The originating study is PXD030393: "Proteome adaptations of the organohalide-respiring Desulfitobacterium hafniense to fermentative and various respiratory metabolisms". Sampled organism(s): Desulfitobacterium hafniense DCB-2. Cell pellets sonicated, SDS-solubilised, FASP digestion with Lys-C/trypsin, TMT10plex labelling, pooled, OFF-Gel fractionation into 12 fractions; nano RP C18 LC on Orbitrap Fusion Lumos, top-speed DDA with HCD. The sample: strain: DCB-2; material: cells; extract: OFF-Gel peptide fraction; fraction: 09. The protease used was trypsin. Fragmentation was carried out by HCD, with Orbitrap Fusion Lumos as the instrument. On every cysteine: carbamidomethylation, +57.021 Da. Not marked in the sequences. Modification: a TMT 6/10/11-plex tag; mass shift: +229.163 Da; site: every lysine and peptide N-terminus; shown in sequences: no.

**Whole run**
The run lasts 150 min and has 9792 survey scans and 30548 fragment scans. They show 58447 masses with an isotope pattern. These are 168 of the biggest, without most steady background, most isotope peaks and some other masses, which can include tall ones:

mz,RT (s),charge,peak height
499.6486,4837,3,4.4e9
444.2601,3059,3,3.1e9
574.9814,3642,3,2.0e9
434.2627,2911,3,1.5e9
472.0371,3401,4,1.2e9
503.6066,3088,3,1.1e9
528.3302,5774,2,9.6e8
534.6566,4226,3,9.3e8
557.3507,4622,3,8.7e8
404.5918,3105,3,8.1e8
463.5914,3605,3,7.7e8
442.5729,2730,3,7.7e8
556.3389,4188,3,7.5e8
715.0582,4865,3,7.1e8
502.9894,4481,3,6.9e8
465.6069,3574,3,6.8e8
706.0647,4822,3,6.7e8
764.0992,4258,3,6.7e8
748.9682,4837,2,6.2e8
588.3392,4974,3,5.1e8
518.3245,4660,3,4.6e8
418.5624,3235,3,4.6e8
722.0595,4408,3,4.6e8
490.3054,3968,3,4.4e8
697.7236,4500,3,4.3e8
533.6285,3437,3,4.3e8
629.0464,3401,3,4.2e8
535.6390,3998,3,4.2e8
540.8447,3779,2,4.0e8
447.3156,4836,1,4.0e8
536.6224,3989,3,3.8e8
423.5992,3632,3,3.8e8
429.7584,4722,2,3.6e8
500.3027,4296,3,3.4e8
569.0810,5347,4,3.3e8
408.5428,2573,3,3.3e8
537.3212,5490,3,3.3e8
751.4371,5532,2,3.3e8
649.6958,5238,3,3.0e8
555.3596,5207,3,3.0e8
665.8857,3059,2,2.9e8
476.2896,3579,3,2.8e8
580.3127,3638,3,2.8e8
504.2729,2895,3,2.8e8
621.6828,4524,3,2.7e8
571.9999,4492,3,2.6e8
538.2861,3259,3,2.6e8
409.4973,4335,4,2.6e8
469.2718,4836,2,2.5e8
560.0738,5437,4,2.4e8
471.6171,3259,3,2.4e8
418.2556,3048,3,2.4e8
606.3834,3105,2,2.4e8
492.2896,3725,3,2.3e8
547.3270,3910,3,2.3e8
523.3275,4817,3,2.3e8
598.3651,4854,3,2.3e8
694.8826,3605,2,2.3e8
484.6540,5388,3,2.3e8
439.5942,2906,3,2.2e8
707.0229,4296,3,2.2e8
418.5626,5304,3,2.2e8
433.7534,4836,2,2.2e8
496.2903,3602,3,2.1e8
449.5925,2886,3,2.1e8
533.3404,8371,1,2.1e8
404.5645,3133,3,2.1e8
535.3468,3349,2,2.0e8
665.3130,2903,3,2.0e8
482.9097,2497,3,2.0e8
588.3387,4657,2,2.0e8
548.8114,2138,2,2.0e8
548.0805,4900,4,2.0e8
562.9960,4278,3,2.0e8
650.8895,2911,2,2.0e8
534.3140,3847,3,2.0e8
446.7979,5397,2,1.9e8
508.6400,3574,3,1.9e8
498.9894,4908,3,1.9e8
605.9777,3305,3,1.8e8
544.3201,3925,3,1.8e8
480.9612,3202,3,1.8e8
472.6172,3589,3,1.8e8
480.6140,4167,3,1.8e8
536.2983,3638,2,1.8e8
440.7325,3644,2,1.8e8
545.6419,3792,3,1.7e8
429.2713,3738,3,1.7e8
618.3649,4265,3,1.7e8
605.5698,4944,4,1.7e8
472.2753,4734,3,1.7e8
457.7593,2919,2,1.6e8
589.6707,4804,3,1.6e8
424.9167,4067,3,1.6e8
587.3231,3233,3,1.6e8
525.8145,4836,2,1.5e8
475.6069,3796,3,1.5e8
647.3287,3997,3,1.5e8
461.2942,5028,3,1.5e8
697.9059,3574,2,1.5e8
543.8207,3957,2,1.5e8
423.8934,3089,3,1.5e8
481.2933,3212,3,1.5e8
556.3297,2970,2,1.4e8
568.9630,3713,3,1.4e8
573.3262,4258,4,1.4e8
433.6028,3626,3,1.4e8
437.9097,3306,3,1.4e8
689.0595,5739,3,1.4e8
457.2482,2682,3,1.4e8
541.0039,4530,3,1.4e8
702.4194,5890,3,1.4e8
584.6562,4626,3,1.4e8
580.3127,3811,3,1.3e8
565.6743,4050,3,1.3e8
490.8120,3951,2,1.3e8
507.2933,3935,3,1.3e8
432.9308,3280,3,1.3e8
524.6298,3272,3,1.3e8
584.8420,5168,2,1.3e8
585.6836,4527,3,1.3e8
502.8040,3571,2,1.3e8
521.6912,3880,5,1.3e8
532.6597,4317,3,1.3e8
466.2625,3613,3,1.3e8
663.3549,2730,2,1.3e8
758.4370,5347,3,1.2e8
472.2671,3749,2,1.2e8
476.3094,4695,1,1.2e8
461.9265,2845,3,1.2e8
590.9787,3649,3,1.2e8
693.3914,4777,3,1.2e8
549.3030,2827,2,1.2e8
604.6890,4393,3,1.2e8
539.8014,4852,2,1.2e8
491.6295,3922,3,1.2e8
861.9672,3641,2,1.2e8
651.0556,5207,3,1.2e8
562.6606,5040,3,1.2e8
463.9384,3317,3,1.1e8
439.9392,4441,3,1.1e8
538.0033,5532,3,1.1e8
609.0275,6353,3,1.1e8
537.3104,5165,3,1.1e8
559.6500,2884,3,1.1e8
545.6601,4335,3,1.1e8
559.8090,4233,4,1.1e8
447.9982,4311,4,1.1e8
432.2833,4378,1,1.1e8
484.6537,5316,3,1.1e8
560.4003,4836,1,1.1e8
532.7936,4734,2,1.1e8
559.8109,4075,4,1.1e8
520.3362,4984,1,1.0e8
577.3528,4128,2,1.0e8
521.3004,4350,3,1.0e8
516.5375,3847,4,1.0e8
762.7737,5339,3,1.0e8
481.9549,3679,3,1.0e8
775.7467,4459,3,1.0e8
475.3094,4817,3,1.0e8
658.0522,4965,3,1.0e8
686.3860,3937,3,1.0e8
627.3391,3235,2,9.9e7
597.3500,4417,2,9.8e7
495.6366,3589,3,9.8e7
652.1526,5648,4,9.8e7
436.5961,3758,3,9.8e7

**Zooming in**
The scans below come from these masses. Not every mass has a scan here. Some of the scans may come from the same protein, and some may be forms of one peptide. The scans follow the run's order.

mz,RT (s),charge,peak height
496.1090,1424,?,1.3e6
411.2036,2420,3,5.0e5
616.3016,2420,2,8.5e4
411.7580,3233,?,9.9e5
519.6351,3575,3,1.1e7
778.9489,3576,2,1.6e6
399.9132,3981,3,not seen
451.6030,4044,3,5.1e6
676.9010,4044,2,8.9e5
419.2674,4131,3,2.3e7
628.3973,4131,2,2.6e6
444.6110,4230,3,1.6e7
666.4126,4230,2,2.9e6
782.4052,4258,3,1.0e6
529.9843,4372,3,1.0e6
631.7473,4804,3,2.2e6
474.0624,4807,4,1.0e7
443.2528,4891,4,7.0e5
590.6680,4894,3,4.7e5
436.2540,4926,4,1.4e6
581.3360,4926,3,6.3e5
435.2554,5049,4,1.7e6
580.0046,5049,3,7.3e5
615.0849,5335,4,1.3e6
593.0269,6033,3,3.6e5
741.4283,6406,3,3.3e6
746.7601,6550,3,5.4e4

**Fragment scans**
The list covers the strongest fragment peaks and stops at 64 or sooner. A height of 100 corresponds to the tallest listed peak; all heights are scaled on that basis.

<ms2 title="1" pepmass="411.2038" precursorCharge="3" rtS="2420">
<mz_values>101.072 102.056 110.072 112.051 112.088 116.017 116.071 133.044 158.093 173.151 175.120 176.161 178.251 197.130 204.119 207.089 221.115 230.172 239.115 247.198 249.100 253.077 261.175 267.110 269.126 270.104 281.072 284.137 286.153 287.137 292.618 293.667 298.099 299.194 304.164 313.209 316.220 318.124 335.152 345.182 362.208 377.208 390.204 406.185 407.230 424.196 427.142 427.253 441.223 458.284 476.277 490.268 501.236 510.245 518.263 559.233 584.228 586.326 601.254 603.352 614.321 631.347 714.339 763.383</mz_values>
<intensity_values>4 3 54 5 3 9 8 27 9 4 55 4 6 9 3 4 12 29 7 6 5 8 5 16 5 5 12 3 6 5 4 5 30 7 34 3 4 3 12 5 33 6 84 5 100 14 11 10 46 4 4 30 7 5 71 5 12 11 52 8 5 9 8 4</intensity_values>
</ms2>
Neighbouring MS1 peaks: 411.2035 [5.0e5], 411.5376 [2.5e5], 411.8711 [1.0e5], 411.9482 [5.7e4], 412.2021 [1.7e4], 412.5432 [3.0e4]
Peaks accounted for: 175.120 is y1 | 304.164 is y2 | 441.223 is y3 | 221.115 is y3^2+ | 601.254 is y4 | 714.339 is y5 | 390.204 is b1 | 518.263 is b2 | 631.347 is b3 | 158.093 is y1-NH3 | 286.153 is y2-H2O | 287.137 is y2-NH3 | 424.196 is y3-NH3 | 584.228 is y4-NH3 | 292.618 is y4-NH3^2+ | 501.236 is b2-NH3 | 614.321 is b3-NH3 | 362.208 is a1 | 490.268 is a2 | 603.352 is a3 | 239.115 is int. HE-CO | 249.100 is int. HE-H2O | 267.110 is int. HE | 270.104 is int. CH-CO | 298.099 is int. CH | 427.142 is int. CHE | 101.072 is imm(Q) | 102.056 is imm(E) | 110.072 is imm(H) | 112.088 is imm(R-NH3) | 133.044 is imm(C(cam)) | 230.172 is whole tag
Peptide candidates:
* CQLCHER [99%]
From: 4Fe-4S ferredoxin iron-sulfur binding domain protein (Dhaf_0551, B8FUX2)

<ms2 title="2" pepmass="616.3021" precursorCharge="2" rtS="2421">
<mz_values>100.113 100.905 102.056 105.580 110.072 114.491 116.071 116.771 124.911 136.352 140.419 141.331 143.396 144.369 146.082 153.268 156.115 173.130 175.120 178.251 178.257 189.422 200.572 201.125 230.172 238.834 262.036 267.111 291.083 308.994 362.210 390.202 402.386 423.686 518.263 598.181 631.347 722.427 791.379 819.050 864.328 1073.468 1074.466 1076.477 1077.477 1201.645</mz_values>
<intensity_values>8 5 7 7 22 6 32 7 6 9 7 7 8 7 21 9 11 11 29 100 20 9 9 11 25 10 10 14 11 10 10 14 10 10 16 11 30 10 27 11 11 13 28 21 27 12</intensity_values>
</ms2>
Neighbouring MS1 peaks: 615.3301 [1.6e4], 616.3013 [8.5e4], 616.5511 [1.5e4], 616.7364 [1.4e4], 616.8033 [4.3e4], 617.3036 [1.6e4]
The same neutral mass as scan 1, at another charge and at about the same time. Recurring here: that scan's b1, b2, b3 and y1.
Peaks accounted for: 175.120 is y1 | 390.202 is b1 | 518.263 is b2 | 631.347 is b3 | 791.379 is b4 | 362.210 is a1 | 102.056 is imm(E) | 110.072 is imm(H) | 230.172 is whole tag
Peptide candidates:
* CQLCHER [90%]
From: 4Fe-4S ferredoxin iron-sulfur binding domain protein (Dhaf_0551, B8FUX2)

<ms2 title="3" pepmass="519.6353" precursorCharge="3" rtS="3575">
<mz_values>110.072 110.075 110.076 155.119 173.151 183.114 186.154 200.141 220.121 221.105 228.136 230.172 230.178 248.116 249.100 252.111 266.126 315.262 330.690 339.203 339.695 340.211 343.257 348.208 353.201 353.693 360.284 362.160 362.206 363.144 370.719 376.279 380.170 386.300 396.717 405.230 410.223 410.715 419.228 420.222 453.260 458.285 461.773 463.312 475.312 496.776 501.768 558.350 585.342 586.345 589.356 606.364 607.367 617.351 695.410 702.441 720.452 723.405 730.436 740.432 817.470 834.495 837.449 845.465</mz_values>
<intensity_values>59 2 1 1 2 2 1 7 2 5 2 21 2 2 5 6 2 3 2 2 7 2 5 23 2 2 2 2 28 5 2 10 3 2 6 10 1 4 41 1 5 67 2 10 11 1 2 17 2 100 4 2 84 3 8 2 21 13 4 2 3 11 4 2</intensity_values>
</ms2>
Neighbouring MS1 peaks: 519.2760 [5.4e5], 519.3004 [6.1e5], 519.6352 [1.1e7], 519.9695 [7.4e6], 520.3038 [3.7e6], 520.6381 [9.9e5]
Peaks accounted for: 376.279 is y1 | 463.312 is y2 | 607.367 is y4 | 720.452 is y5 | 834.495 is y6 | 343.257 is b1 | 458.285 is b2 | 586.345 is b3 | 723.405 is b4 | 362.206 is b4^2+ | 837.449 is b5 | 419.228 is b5^2+ | 589.356 is y4-H2O | 702.441 is y5-H2O | 817.470 is y6-NH3 | 353.201 is b4-H2O^2+ | 353.693 is b4-NH3^2+ | 410.223 is b5-H2O^2+ | 410.715 is b5-NH3^2+ | 315.262 is a1 | 558.350 is a3 | 695.410 is a4 | 200.141 is int. NI-CO | 228.136 is int. NI | 252.111 is int. HN | 266.126 is int. QH | 380.170 is int. QHN | 110.072 is imm(H) | 230.172 is whole tag
Peptide candidates:
* LDQHNISGSK [99%]
From: Uncharacterized protein (Dhaf_0862, B8FX39)

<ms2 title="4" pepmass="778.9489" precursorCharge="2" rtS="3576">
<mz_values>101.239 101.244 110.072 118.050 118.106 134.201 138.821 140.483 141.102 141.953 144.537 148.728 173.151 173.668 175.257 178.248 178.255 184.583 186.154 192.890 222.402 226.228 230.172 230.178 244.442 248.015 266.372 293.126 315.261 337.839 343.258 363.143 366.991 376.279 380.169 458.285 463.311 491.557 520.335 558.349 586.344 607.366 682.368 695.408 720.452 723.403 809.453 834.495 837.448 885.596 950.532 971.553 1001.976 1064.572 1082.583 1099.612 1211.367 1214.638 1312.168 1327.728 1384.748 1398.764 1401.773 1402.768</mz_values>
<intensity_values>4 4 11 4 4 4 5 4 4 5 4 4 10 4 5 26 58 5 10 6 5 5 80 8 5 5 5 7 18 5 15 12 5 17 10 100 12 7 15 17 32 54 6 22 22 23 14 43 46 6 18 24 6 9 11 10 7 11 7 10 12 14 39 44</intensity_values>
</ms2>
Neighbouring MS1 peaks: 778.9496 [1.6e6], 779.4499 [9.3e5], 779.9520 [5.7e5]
Same neutral mass as scan 3, in a different charge state and at about the same time. Recurring here: that scan's b3, b4, b5, y1, y2, y4, y5 and y6.
Peaks accounted for: 376.279 is y1 | 463.311 is y2 | 520.335 is y3 | 607.366 is y4 | 720.452 is y5 | 834.495 is y6 | 971.553 is y7 | 1099.612 is y8 | 1214.638 is y9 | 343.258 is b1 | 458.285 is b2 | 586.344 is b3 | 723.403 is b4 | 837.448 is b5 | 950.532 is b6 | 1082.583 is y8-NH3 | 315.261 is a1 | 558.349 is a3 | 695.408 is a4 | 809.453 is a5 | 380.169 is int. QHN | 110.072 is imm(H) | 230.172 is whole tag
Peptide candidates:
* LDQHNISGSK [99%]
From: Uncharacterized protein (Dhaf_0862, B8FX39)

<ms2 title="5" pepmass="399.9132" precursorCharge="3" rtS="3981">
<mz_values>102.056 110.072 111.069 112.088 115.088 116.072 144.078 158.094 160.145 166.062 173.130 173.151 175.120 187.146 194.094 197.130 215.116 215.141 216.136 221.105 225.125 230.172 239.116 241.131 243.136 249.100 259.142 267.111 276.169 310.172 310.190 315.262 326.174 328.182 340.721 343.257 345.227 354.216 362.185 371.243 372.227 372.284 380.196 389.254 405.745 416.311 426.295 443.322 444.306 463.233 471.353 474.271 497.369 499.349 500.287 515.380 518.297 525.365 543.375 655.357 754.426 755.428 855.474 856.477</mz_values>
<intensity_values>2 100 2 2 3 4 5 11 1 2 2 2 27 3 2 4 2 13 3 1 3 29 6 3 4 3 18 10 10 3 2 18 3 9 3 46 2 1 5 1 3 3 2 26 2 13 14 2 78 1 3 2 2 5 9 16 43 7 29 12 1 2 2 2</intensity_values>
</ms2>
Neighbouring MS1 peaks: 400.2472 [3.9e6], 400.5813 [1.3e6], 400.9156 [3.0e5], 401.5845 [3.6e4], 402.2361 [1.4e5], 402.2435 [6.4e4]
Peaks accounted for: 175.120 is y1 | 276.169 is y2 | 389.254 is y3 | 518.297 is y4 | 655.357 is y5 | 328.182 is y5^2+ | 754.426 is y6 | 855.474 is y7 | 343.257 is b1 | 444.306 is b2 | 543.375 is b3 | 340.721 is b4^2+ | 158.094 is y1-NH3 | 259.142 is y2-NH3 | 371.243 is y3-H2O | 372.227 is y3-NH3 | 500.287 is y4-H2O | 426.295 is b2-H2O | 525.365 is b3-H2O | 315.262 is a1 | 416.311 is a2 | 515.380 is a3 | 187.146 is int. LT-CO | 197.130 is int. LT-H2O | 215.141 is int. LT | 225.125 is int. EL-H2O | 239.116 is int. HE-CO | 243.136 is int. EL | 249.100 is int. HE-H2O | 267.111 is int. HE | 362.185 is int. HEL-H2O | 380.196 is int. HEL | 102.056 is imm(E) | 110.072 is imm(H) | 112.088 is imm(R-NH3) | 230.172 is whole tag
Peptide candidates:
* LTVHELTR [99%]
From: UPF0758 protein Dhaf_4352 (Dhaf_4352, B8FVF5)

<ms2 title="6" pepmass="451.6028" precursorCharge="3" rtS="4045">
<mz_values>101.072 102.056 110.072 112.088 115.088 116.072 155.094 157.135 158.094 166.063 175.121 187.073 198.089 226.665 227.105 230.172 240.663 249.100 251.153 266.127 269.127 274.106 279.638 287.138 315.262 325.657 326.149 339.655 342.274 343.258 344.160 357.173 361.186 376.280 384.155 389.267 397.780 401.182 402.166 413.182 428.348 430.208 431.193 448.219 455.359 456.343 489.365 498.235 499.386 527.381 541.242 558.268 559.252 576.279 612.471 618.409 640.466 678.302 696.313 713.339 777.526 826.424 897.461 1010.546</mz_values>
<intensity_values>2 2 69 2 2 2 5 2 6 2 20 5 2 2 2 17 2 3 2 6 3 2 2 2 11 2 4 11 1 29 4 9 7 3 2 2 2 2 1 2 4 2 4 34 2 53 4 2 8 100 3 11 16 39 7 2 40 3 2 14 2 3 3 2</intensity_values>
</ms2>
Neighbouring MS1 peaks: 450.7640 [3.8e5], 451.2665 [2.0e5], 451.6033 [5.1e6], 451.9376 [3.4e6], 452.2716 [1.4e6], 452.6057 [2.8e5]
Peaks accounted for: 175.121 is y1 | 361.186 is y3 | 448.219 is y4 | 576.279 is y5 | 713.339 is y6 | 357.173 is y6^2+ | 826.424 is y7 | 897.461 is y8 | 1010.546 is y9 | 343.258 is b1 | 456.343 is b2 | 527.381 is b3 | 640.466 is b4 | 777.526 is b5 | 389.267 is b5^2+ | 158.094 is y1-NH3 | 287.138 is y2-NH3 | 344.160 is y3-NH3 | 430.208 is y4-H2O | 431.193 is y4-NH3 | 558.268 is y5-H2O | 559.252 is y5-NH3 | 279.638 is y5-H2O^2+ | 696.313 is y6-NH3 | 315.262 is a1 | 428.348 is a2 | 499.386 is a3 | 612.471 is a4 | 187.073 is int. GE | 251.153 is int. LH | 266.127 is int. HQ | 274.106 is int. SGE | 402.166 is int. QSGE | 101.072 is imm(Q) | 102.056 is imm(E) | 110.072 is imm(H) | 112.088 is imm(R-NH3) | 230.172 is whole tag
Peptide candidates:
* ILALHQSGER [99%]
From: Polyprenyl synthetase (Dhaf_3361, B8G2M9)

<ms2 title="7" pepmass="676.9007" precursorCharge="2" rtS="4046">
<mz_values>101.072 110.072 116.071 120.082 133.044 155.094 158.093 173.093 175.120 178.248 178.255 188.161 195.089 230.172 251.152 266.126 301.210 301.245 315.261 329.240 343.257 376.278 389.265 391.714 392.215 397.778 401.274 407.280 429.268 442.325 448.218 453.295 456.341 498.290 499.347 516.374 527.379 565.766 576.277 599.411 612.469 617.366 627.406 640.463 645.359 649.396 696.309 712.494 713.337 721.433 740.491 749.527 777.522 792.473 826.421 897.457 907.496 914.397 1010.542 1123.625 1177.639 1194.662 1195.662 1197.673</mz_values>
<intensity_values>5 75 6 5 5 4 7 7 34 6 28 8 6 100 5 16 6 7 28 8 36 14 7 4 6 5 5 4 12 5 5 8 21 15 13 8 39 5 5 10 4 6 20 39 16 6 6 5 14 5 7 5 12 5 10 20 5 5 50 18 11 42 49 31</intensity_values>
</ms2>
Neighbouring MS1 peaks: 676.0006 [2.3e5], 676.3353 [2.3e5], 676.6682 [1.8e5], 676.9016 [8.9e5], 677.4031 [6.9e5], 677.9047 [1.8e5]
Same neutral mass as scan 6, in a different charge state and at about the same time. The peaks in common include that scan's b5^2+, y1, y4, y5, y6, y7, y8 and y9.
Peaks accounted for: 175.120 is y1 | 448.218 is y4 | 576.277 is y5 | 713.337 is y6 | 826.421 is y7 | 897.457 is y8 | 1010.542 is y9 | 343.257 is b1 | 456.341 is b2 | 527.379 is b3 | 640.463 is b4 | 777.522 is b5 | 389.265 is b5^2+ | 453.295 is b6^2+ | 158.093 is y1-NH3 | 696.309 is y6-NH3 | 315.261 is a1 | 612.469 is a4 | 749.527 is a5 | 251.152 is int. LH | 266.126 is int. HQ | 101.072 is imm(Q) | 110.072 is imm(H) | 230.172 is whole tag
Peptide candidates:
* ILALHQSGER [99%]
From: Polyprenyl synthetase (Dhaf_3361, B8G2M9)

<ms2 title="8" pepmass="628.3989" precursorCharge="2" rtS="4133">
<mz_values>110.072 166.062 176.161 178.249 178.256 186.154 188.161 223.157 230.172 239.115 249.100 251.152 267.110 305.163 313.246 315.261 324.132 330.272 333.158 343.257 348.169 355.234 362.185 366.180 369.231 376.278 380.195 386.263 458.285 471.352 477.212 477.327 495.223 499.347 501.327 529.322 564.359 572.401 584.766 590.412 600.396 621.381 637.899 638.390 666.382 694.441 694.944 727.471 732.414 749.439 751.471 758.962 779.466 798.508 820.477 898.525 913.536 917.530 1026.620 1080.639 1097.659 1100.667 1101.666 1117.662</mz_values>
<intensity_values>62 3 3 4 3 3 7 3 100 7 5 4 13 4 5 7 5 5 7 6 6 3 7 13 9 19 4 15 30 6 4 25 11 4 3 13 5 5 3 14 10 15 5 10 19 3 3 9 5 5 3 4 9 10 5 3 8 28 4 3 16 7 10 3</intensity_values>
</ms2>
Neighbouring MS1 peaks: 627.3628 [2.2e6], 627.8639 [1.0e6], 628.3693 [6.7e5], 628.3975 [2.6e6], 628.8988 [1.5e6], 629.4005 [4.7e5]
Peaks accounted for: 376.278 is y1 | 477.327 is y2 | 590.412 is y3 | 727.471 is y4 | 798.508 is y5 | 913.536 is y6 | 343.257 is b1 | 458.285 is b2 | 529.322 is b3 | 666.382 is b4 | 779.466 is b5 | 572.401 is y3-H2O | 355.234 is y4-H2O^2+ | 315.261 is a1 | 501.327 is a3 | 638.390 is a4 | 751.471 is a5 | 324.132 is int. DAH | 110.072 is imm(H) | 230.172 is whole tag
Peptide candidates:
* IDAHLTK [99%]
From: Transcriptional regulator, GntR family (Dhaf_1338, B8G276)

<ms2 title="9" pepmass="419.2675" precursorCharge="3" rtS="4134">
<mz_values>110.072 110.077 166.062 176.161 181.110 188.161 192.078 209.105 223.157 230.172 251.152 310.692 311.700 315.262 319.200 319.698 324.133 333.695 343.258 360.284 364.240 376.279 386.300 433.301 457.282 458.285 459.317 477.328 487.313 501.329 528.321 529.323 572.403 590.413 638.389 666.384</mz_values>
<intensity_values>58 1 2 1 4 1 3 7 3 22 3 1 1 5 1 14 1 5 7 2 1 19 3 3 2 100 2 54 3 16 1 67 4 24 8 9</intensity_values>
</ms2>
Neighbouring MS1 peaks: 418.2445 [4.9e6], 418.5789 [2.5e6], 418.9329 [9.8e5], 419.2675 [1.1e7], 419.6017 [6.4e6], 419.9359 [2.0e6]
Same neutral mass as scan 8, at another charge and at about the same time. The peaks in common include that scan's b1, b2, b3, b4, y1, y2 and y3.
Peaks accounted for: 376.279 is y1 | 477.328 is y2 | 590.413 is y3 | 364.240 is y4^2+ | 343.258 is b1 | 458.285 is b2 | 529.323 is b3 | 666.384 is b4 | 333.695 is b4^2+ | 459.317 is y2-H2O | 572.403 is y3-H2O | 315.262 is a1 | 501.329 is a3 | 638.389 is a4 | 181.110 is int. AH-CO | 209.105 is int. AH | 223.157 is int. HL-CO | 251.152 is int. HL | 324.133 is int. DAH | 110.072 is imm(H) | 230.172 is whole tag
Peptide candidates:
* IDAHLTK [99%]
From: Transcriptional regulator, GntR family (Dhaf_1338, B8G276)

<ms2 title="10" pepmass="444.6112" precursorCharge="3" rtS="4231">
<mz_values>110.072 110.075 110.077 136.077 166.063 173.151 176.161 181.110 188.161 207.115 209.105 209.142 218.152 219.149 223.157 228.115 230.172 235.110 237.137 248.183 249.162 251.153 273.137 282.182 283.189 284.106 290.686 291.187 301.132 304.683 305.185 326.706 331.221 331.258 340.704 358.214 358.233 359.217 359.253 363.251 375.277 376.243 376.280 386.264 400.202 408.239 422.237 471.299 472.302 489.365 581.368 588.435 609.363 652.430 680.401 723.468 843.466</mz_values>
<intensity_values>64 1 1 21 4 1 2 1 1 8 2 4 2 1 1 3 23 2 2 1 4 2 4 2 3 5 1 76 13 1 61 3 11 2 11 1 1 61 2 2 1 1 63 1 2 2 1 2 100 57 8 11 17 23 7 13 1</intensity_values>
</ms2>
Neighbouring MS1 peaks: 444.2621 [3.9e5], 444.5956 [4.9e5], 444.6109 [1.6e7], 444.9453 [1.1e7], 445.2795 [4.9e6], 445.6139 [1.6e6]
Peaks accounted for: 376.280 is y1 | 489.365 is y2 | 652.430 is y3 | 723.468 is y4 | 359.217 is b1 | 472.302 is b2 | 609.363 is b3 | 305.185 is b3^2+ | 680.401 is b4 | 340.704 is b4^2+ | 843.466 is b5 | 422.237 is b5^2+ | 359.253 is y1-NH3 | 331.221 is a1 | 581.368 is a3 | 181.110 is int. HA-CO | 207.115 is int. AY-CO | 209.105 is int. HA | 223.157 is int. LH-CO | 235.110 is int. AY | 251.153 is int. LH | 110.072 is imm(H) | 136.077 is imm(Y) | 230.172 is whole tag
Peptide candidates:
* ELHAYIK [99%]
From: Polyprenyl synthetase (Dhaf_3361, B8G2M9)

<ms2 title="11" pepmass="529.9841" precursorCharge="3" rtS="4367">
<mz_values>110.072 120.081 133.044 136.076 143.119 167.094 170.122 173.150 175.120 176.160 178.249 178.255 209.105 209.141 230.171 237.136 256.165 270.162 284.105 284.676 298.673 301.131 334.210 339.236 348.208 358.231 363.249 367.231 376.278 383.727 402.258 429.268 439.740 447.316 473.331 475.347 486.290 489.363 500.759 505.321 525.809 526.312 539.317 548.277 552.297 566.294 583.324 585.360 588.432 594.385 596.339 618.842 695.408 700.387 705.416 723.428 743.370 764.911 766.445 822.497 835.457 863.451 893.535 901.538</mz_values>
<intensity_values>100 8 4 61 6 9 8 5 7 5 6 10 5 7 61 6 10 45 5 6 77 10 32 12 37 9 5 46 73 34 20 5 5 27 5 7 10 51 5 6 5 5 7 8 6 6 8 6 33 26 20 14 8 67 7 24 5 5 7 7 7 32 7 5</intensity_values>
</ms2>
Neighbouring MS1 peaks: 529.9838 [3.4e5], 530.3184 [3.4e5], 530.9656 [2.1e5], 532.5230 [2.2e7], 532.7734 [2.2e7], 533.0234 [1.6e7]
Peaks accounted for: 376.278 is y1 | 447.316 is y2 | 594.385 is y3 | 723.428 is y4 | 822.497 is y5 | 893.535 is y6 | 402.258 is b2 | 539.317 is b3 | 270.162 is b3^2+ | 596.339 is b4 | 298.673 is b4^2+ | 695.408 is b5 | 348.208 is b5^2+ | 766.445 is b6 | 383.727 is b6^2+ | 705.416 is y4-H2O | 209.105 is int. AH | 110.072 is imm(H) | 120.081 is imm(F) | 230.171 is whole tag
Peptide candidates:
* TAHGVAVEFAK [99%]
From: Uncharacterized protein (Dhaf_4417, B8FVM0)

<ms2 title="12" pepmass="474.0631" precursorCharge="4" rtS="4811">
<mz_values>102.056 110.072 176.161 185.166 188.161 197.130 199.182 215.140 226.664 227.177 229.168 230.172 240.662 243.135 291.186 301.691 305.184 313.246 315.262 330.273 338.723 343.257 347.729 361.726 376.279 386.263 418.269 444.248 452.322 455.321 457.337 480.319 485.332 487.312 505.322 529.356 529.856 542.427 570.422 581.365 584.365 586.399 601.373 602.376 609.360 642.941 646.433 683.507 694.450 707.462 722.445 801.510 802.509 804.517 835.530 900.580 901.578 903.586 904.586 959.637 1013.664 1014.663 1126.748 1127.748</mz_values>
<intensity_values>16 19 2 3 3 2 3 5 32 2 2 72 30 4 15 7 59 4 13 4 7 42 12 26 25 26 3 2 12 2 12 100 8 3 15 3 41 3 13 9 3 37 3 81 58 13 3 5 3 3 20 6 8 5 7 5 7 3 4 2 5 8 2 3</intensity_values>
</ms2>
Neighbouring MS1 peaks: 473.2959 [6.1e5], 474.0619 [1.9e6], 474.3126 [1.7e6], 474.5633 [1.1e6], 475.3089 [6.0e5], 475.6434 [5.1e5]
Peaks accounted for: 376.279 is y1 | 505.322 is y2 | 602.376 is y3 | 301.691 is y3^2+ | 959.637 is y4 | 529.856 is y5^2+ | 586.399 is y6^2+ | 642.941 is y7^2+ | 707.462 is y8^2+ | 343.257 is b1 | 480.319 is b2 | 240.662 is b2^2+ | 609.360 is b3 | 305.184 is b3^2+ | 722.445 is b4 | 361.726 is b4^2+ | 835.530 is b5 | 418.269 is b5^2+ | 646.433 is b7^2+ | 487.312 is y2-H2O | 584.365 is y3-H2O | 315.262 is a1 | 452.322 is a2 | 581.365 is a3 | 694.450 is a4 | 199.182 is int. LL-CO | 215.140 is int. EL-CO | 227.177 is int. LL | 243.135 is int. EL | 455.321 is int. KP | 457.337 is int. VK | 570.422 is int. LVK | 683.507 is int. LLVK | 102.056 is imm(E) | 110.072 is imm(H) | 230.172 is whole tag
Peptide candidates:
* LHELLVKPEK [99%]
From: Polyprenyl synthetase (Dhaf_3361, B8G2M9)

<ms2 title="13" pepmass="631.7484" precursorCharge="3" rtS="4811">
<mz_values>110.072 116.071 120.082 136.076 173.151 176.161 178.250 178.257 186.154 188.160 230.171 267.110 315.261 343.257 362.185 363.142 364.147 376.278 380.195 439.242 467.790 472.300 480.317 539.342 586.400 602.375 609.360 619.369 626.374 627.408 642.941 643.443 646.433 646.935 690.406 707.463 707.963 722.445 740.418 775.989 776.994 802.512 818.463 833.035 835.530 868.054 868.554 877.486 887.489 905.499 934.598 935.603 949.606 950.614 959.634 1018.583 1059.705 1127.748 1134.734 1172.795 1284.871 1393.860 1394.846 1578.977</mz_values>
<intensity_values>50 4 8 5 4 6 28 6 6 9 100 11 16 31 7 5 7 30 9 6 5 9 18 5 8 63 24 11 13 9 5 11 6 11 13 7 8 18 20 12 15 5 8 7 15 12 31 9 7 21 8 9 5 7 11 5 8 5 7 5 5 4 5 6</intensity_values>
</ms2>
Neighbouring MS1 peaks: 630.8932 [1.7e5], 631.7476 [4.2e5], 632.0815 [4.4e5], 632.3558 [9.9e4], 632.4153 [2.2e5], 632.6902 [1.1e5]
The same neutral mass as scan 12, in a different charge state and at about the same time. Shared peaks include that scan's b5, b7^2+, y1, y3, y4, y6^2+, y7^2+ and y8^2+.
Peaks accounted for: 376.278 is y1 | 602.375 is y3 | 959.634 is y4 | 586.400 is y6^2+ | 1284.871 is y7 | 642.941 is y7^2+ | 707.463 is y8^2+ | 775.989 is y9^2+ | 343.257 is b1 | 480.317 is b2 | 609.360 is b3 | 722.445 is b4 | 835.530 is b5 | 934.598 is b6 | 646.433 is b7^2+ | 315.261 is a1 | 362.185 is int. HEL-H2O | 380.195 is int. HEL | 110.072 is imm(H) | 230.171 is whole tag | 707.963 is y8^2+ 13C | 935.603 is b6 13C
Peptide candidates:
* LHELLVKPEK [99%]
From: Polyprenyl synthetase (Dhaf_3361, B8G2M9)

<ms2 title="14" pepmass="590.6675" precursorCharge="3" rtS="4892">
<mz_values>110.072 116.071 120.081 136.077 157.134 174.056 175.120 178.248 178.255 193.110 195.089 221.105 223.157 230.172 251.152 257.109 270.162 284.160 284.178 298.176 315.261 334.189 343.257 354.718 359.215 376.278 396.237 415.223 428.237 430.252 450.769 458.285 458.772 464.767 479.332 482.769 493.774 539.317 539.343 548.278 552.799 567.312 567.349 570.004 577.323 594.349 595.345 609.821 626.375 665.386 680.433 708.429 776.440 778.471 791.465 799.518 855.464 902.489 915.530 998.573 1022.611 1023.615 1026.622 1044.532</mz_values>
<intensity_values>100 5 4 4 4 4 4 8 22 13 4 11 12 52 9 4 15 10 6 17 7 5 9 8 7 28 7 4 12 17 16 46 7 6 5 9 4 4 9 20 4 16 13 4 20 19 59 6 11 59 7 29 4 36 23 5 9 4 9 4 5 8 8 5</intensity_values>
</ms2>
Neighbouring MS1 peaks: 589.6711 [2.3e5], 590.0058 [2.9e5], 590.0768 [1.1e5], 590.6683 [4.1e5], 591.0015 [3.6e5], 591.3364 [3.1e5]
Peaks accounted for: 376.278 is y1 | 594.349 is y2 | 665.386 is y3 | 778.471 is y4 | 915.530 is y5 | 343.257 is b1 | 458.285 is b2 | 595.345 is b3 | 298.176 is b3^2+ | 708.429 is b4 | 354.718 is b4^2+ | 855.464 is b5 | 428.237 is b5^2+ | 998.573 is y6-CH4SO | 791.465 is b5-CH4SO | 315.261 is a1 | 567.349 is a3 | 680.433 is a4 | 223.157 is int. HL-CO | 251.152 is int. HL | 110.072 is imm(H) | 230.172 is whole tag
Peptide candidates:
* IDHLM(ox)HLAW(diox)K [90%]
From: NADH-quinone oxidoreductase subunit H (nuoH, Q24UB9)

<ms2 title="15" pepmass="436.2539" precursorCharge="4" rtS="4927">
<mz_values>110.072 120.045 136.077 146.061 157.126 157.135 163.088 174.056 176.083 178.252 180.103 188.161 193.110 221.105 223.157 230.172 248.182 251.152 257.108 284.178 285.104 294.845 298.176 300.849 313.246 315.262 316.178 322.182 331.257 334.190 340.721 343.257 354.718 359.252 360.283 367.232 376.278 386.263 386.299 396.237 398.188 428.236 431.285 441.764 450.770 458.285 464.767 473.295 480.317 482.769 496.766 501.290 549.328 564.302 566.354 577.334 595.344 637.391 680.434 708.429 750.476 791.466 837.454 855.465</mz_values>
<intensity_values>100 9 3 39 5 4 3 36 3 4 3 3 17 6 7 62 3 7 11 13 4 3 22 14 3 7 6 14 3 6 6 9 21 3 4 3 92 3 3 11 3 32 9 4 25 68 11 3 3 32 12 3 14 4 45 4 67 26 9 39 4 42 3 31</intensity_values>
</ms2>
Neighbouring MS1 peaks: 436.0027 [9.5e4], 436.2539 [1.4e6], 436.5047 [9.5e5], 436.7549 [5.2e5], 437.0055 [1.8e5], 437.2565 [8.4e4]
Against scan 14, the neutral mass is about 27.99 Da lighter. The peaks in common include scan 14's b2, b3, b3^2+, b4, b4^2+, b5, b5^2+ and y1. Moved by the same mass: that scan's y2 to 566.354, y3 to 637.391, y4 to 750.476.
Peaks accounted for: 376.278 is y1 | 566.354 is y2 | 637.391 is y3 | 750.476 is y4 | 343.257 is b1 | 458.285 is b2 | 595.344 is b3 | 298.176 is b3^2+ | 708.429 is b4 | 354.718 is b4^2+ | 855.465 is b5 | 428.236 is b5^2+ | 496.766 is b6^2+ | 359.252 is y1-NH3 | 549.328 is y2-NH3 | 367.232 is y4-NH3^2+ | 577.334 is b3-H2O | 791.466 is b5-CH4SO | 837.454 is b5-H2O | 315.262 is a1 | 680.434 is a4 | 223.157 is int. HL-CO | 251.152 is int. HL | 257.108 is int. M(ox)H-CO | 285.104 is int. M(ox)H | 398.188 is int. HLM(ox) | 110.072 is imm(H) | 230.172 is whole tag
Peptide candidates:
* IDHLM(ox)HLAW(kyn)K [90%]
From: NADH-quinone oxidoreductase subunit H (nuoH, Q24UB9)

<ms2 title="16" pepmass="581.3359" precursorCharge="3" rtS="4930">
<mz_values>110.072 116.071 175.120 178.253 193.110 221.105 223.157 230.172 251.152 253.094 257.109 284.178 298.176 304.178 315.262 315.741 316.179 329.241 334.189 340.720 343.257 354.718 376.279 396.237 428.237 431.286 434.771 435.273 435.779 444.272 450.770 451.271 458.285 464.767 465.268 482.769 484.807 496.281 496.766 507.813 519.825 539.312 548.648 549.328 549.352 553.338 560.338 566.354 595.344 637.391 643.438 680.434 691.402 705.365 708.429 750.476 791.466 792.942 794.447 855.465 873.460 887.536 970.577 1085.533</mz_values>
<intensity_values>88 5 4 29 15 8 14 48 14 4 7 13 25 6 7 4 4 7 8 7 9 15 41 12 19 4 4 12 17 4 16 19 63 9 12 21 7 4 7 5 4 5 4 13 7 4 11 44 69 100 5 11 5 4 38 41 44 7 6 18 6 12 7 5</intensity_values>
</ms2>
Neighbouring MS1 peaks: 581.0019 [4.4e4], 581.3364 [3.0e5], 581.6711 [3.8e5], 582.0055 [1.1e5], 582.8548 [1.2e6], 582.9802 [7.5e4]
Same neutral mass as scan 15, in a different charge state and at about the same time. The peaks in common include scan 15's b4^2+, b5, b5^2+, b6^2+, y1, y2, y3 and y4.
Peaks accounted for: 376.279 is y1 | 566.354 is y2 | 637.391 is y3 | 750.476 is y4 | 887.536 is y5 | 444.272 is y5^2+ | 343.257 is b1 | 458.285 is b2 | 595.344 is b3 | 298.176 is b3^2+ | 708.429 is b4 | 354.718 is b4^2+ | 855.465 is b5 | 428.237 is b5^2+ | 496.766 is b6^2+ | 549.328 is y2-NH3 | 970.577 is y6-CH4SO | 791.466 is b5-CH4SO | 315.262 is a1 | 680.434 is a4 | 223.157 is int. HL-CO | 251.152 is int. HL | 253.094 is int. DH | 110.072 is imm(H) | 230.172 is whole tag
Peptide candidates:
* IDHLM(ox)HLAW(kyn)K [90%]
From: NADH-quinone oxidoreductase subunit H (nuoH, Q24UB9)

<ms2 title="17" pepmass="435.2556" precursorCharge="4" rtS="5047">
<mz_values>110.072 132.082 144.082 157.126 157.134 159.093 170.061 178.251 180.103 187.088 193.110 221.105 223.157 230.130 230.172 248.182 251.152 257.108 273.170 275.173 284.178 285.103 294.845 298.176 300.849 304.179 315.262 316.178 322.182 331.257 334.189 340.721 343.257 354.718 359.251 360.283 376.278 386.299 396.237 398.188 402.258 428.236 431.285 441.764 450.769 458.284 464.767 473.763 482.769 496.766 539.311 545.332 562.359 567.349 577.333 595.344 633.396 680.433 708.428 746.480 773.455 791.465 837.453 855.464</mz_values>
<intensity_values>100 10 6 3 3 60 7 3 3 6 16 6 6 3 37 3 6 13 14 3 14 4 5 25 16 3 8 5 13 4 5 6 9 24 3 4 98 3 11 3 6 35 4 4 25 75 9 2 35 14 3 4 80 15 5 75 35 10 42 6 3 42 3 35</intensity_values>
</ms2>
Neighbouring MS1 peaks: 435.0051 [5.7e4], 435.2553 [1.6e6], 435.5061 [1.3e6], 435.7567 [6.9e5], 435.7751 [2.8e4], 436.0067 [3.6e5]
Against scan 16, the neutral mass is about 3.99 Da lighter. The peaks in common include that scan's b3, b3^2+, b4, b4^2+, b5, b5^2+, b6^2+ and y1. Moved by the same mass: that scan's y2 to 562.359, y3 to 633.396, y4 to 746.480.
Peaks accounted for: 376.278 is y1 | 562.359 is y2 | 633.396 is y3 | 746.480 is y4 | 343.257 is b1 | 458.284 is b2 | 595.344 is b3 | 298.176 is b3^2+ | 708.428 is b4 | 354.718 is b4^2+ | 855.464 is b5 | 428.236 is b5^2+ | 496.766 is b6^2+ | 359.251 is y1-NH3 | 545.332 is y2-NH3 | 273.170 is y2-NH3^2+ | 577.333 is b3-H2O | 791.465 is b5-CH4SO | 837.453 is b5-H2O | 315.262 is a1 | 567.349 is a3 | 680.433 is a4 | 223.157 is int. HL-CO | 251.152 is int. HL | 257.108 is int. M(ox)H-CO | 285.103 is int. M(ox)H | 398.188 is int. HLM(ox) | 110.072 is imm(H) | 159.093 is imm(W) | 230.172 is whole tag
Peptide candidates:
* IDHLM(ox)HLAWK [99%]
From: NADH-quinone oxidoreductase subunit H (nuoH, Q24UB9)

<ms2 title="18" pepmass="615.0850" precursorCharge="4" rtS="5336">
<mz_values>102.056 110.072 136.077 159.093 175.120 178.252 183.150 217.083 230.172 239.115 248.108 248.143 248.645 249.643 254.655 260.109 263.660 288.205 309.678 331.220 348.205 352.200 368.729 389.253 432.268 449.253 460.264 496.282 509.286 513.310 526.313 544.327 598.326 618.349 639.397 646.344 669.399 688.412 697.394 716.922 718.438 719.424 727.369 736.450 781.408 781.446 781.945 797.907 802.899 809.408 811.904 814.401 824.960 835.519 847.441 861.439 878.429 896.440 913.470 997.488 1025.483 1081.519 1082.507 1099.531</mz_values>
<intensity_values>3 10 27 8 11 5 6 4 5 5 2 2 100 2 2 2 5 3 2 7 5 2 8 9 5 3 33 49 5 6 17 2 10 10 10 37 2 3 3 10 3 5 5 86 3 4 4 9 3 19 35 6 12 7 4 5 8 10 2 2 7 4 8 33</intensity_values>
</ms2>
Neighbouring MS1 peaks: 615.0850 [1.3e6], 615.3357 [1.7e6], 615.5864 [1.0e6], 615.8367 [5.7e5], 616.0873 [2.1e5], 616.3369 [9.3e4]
Peaks accounted for: nothing assigned
Peptide candidates: none found

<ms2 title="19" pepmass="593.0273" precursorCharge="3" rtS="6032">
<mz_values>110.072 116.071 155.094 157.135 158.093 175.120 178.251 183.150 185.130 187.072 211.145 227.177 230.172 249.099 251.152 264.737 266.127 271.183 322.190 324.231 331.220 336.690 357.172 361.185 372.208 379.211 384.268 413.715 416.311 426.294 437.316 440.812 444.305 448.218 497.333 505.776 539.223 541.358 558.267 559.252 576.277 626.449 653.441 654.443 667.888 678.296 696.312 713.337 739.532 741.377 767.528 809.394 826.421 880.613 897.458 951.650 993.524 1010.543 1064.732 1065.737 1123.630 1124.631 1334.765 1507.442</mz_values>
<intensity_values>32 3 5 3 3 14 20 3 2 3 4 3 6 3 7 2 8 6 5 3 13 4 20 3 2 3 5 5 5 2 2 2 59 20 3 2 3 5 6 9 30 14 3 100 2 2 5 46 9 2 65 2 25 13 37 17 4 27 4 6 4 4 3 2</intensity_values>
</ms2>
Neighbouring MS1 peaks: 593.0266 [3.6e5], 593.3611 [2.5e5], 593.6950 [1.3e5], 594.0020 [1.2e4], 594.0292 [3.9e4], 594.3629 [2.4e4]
Relative to scan 7, this peptide measures about 424.27 Da heavier. The peaks in common include scan 7's y1, y4, y5, y6, y7, y8 and y9. Moved by the same mass: that scan's b1 to 767.528 (b5 here), b2 to 880.613 (b6 here), b3 to 951.650 (b7 here), b4 to 1064.732 (b8 here).
Peaks accounted for: 175.120 is y1 | 361.185 is y3 | 448.218 is y4 | 576.277 is y5 | 713.337 is y6 | 357.172 is y6^2+ | 826.421 is y7 | 413.715 is y7^2+ | 897.458 is y8 | 1010.543 is y9 | 505.776 is y9^2+ | 1123.630 is y10 | 331.220 is b1 | 444.305 is b2 | 541.358 is b3 | 654.443 is b4 | 767.528 is b5 | 880.613 is b6 | 951.650 is b7 | 1064.732 is b8 | 158.093 is y1-NH3 | 558.267 is y5-H2O | 559.252 is y5-NH3 | 696.312 is y6-NH3 | 809.394 is y7-NH3 | 993.524 is y9-NH3 | 426.294 is b2-H2O | 416.311 is a2 | 626.449 is a4 | 739.532 is a5 | 157.135 is int. LA-CO | 183.150 is int. LP-CO | 185.130 is int. LA | 187.072 is int. GE | 211.145 is int. LP | 227.177 is int. LI | 251.152 is int. LH | 266.127 is int. HQ | 322.190 is int. ALH | 324.231 is int. LPL | 379.211 is int. LHQ | 437.316 is int. LPLI | 110.072 is imm(H) | 230.172 is whole tag | 1124.631 is y10 13C
Peptide candidates:
* TLPLILALHQSGER [99%]
From: Polyprenyl synthetase (Dhaf_3361, B8G2M9)

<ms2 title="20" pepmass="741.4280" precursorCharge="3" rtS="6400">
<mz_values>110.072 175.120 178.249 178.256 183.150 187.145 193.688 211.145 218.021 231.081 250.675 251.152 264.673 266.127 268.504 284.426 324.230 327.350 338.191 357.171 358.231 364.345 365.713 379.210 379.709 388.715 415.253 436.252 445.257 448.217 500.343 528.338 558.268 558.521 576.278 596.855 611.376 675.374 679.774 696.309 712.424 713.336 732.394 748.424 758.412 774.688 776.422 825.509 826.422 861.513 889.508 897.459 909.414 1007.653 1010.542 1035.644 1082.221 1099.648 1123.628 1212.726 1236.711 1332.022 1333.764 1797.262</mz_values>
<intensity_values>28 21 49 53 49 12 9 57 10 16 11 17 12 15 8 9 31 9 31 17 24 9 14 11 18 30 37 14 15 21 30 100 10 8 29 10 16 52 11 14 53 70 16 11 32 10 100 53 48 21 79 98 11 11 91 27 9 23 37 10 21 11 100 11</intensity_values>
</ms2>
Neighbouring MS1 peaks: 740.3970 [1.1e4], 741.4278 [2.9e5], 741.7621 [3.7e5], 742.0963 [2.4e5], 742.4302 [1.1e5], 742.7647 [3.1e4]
Compared with scan 19, the neutral mass is about 445.20 Da heavier. Recurring here: that scan's y4, y5, y6, y6^2+, y7, y8, y9 and y10. Moved by the same mass: scan 19's b1 to 776.422 (b5 here), b2 to 889.508 (b6 here), b4 to 1099.648 (b8 here), b5 to 1212.726 (b9 here).
Peaks accounted for: 175.120 is y1 | 448.217 is y4 | 576.278 is y5 | 713.336 is y6 | 357.171 is y6^2+ | 826.422 is y7 | 897.459 is y8 | 1010.542 is y9 | 1123.628 is y10 | 1236.711 is y11 | 1333.764 is y12 | 358.231 is b1 | 415.253 is b2 | 528.338 is b3 | 675.374 is b4 | 776.422 is b5 | 889.508 is b6 | 1099.648 is b8 | 1212.726 is b9 | 558.268 is y5-H2O | 696.309 is y6-NH3 | 611.376 is b4-CH4SO | 712.424 is b5-CH4SO | 758.412 is b5-H2O | 825.509 is b6-CH4SO | 1035.644 is b8-CH4SO | 500.343 is a3 | 748.424 is a5 | 861.513 is a6 | 183.150 is int. LP-CO | 211.145 is int. LP | 251.152 is int. LH | 266.127 is int. HQ | 324.230 is int. LPL | 379.210 is int. LHQ | 110.072 is imm(H)
Peptide candidates:
* QGIM(ox)TLPLILALHQSGER [99%]
From: Polyprenyl synthetase (Dhaf_3361, B8G2M9)

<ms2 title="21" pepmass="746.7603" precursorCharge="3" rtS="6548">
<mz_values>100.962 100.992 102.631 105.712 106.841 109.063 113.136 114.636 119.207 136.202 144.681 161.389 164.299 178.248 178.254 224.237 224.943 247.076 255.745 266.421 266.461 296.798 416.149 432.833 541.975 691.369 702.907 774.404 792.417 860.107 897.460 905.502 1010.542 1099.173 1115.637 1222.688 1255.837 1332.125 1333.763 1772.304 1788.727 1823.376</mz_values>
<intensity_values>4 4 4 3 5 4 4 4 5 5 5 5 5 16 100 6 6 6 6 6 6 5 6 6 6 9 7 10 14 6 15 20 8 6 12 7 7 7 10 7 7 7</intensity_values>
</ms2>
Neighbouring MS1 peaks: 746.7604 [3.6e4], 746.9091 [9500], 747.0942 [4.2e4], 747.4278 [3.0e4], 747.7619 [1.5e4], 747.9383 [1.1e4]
Peaks accounted for: 897.460 is y8 | 1010.542 is y9 | 1333.763 is y12 | 691.369 is b4 | 792.417 is b5 | 905.502 is b6 | 1115.637 is b8 | 774.404 is b5-H2O
Peptide candidates:
* QGIM(diox)TLPLILALHQSGER [35%]
* anything else [65%]
From: Polyprenyl synthetase (Dhaf_3361, B8G2M9), if the peptide is right

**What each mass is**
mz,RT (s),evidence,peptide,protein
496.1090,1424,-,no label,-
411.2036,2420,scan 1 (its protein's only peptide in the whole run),CQLCHER,4Fe-4S ferredoxin iron-sulfur binding domain protein (B8FUX2) (rests on one peptide)
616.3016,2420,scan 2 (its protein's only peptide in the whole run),CQLCHER,4Fe-4S ferredoxin iron-sulfur binding domain protein (B8FUX2) (rests on one peptide)
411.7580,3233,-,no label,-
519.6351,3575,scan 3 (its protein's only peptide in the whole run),LDQHNISGSK,Uncharacterized protein (B8FX39) (rests on one peptide)
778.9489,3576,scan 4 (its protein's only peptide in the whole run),LDQHNISGSK,Uncharacterized protein (B8FX39) (rests on one peptide)
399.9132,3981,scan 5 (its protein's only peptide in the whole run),LTVHELTR,Dhaf_4352 (rests on one peptide)
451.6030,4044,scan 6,ILALHQSGER,Polyprenyl synthetase (B8G2M9)
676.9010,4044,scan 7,ILALHQSGER,Polyprenyl synthetase (B8G2M9)
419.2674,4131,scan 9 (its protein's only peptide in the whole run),IDAHLTK,"Transcriptional regulator, GntR family (B8G276) (rests on one peptide)"
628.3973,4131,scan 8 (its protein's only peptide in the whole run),IDAHLTK,"Transcriptional regulator, GntR family (B8G276) (rests on one peptide)"
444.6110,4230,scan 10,ELHAYIK,Polyprenyl synthetase (B8G2M9)
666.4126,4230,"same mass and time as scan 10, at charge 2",ELHAYIK,Polyprenyl synthetase (B8G2M9)
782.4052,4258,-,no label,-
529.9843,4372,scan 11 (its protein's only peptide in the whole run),TAHGVAVEFAK,Uncharacterized protein (B8FVM0) (rests on one peptide)
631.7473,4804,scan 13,LHELLVKPEK,Polyprenyl synthetase (B8G2M9)
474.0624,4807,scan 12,LHELLVKPEK,Polyprenyl synthetase (B8G2M9)
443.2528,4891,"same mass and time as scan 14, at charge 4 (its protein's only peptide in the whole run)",IDHLM(ox)HLAW(diox)K,nuoH (rests on one peptide)
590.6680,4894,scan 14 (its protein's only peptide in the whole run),IDHLM(ox)HLAW(diox)K,nuoH (rests on one peptide)
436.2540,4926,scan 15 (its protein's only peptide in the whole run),IDHLM(ox)HLAW(kyn)K,nuoH (rests on one peptide)
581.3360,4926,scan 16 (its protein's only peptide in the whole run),IDHLM(ox)HLAW(kyn)K,nuoH (rests on one peptide)
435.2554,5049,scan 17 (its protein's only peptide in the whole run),IDHLM(ox)HLAWK,nuoH (rests on one peptide)
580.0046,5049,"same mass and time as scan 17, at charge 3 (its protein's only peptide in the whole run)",IDHLM(ox)HLAWK,nuoH (rests on one peptide)
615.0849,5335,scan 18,no label,-
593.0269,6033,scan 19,TLPLILALHQSGER,Polyprenyl synthetase (B8G2M9)
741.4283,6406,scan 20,QGIM(ox)TLPLILALHQSGER,Polyprenyl synthetase (B8G2M9)
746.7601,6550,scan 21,QGIM(diox)TLPLILALHQSGER (only a guess),"Polyprenyl synthetase (B8G2M9), if the peptide is right"

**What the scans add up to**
- Scans 6, 7, 10, 12, 13, 19 and 20: 5 peptides of Polyprenyl synthetase (Dhaf_3361, B8G2M9). These scans cover residues 20-26, 233-250 and 253-262 of its 322 residues. Scan 21 may belong here too.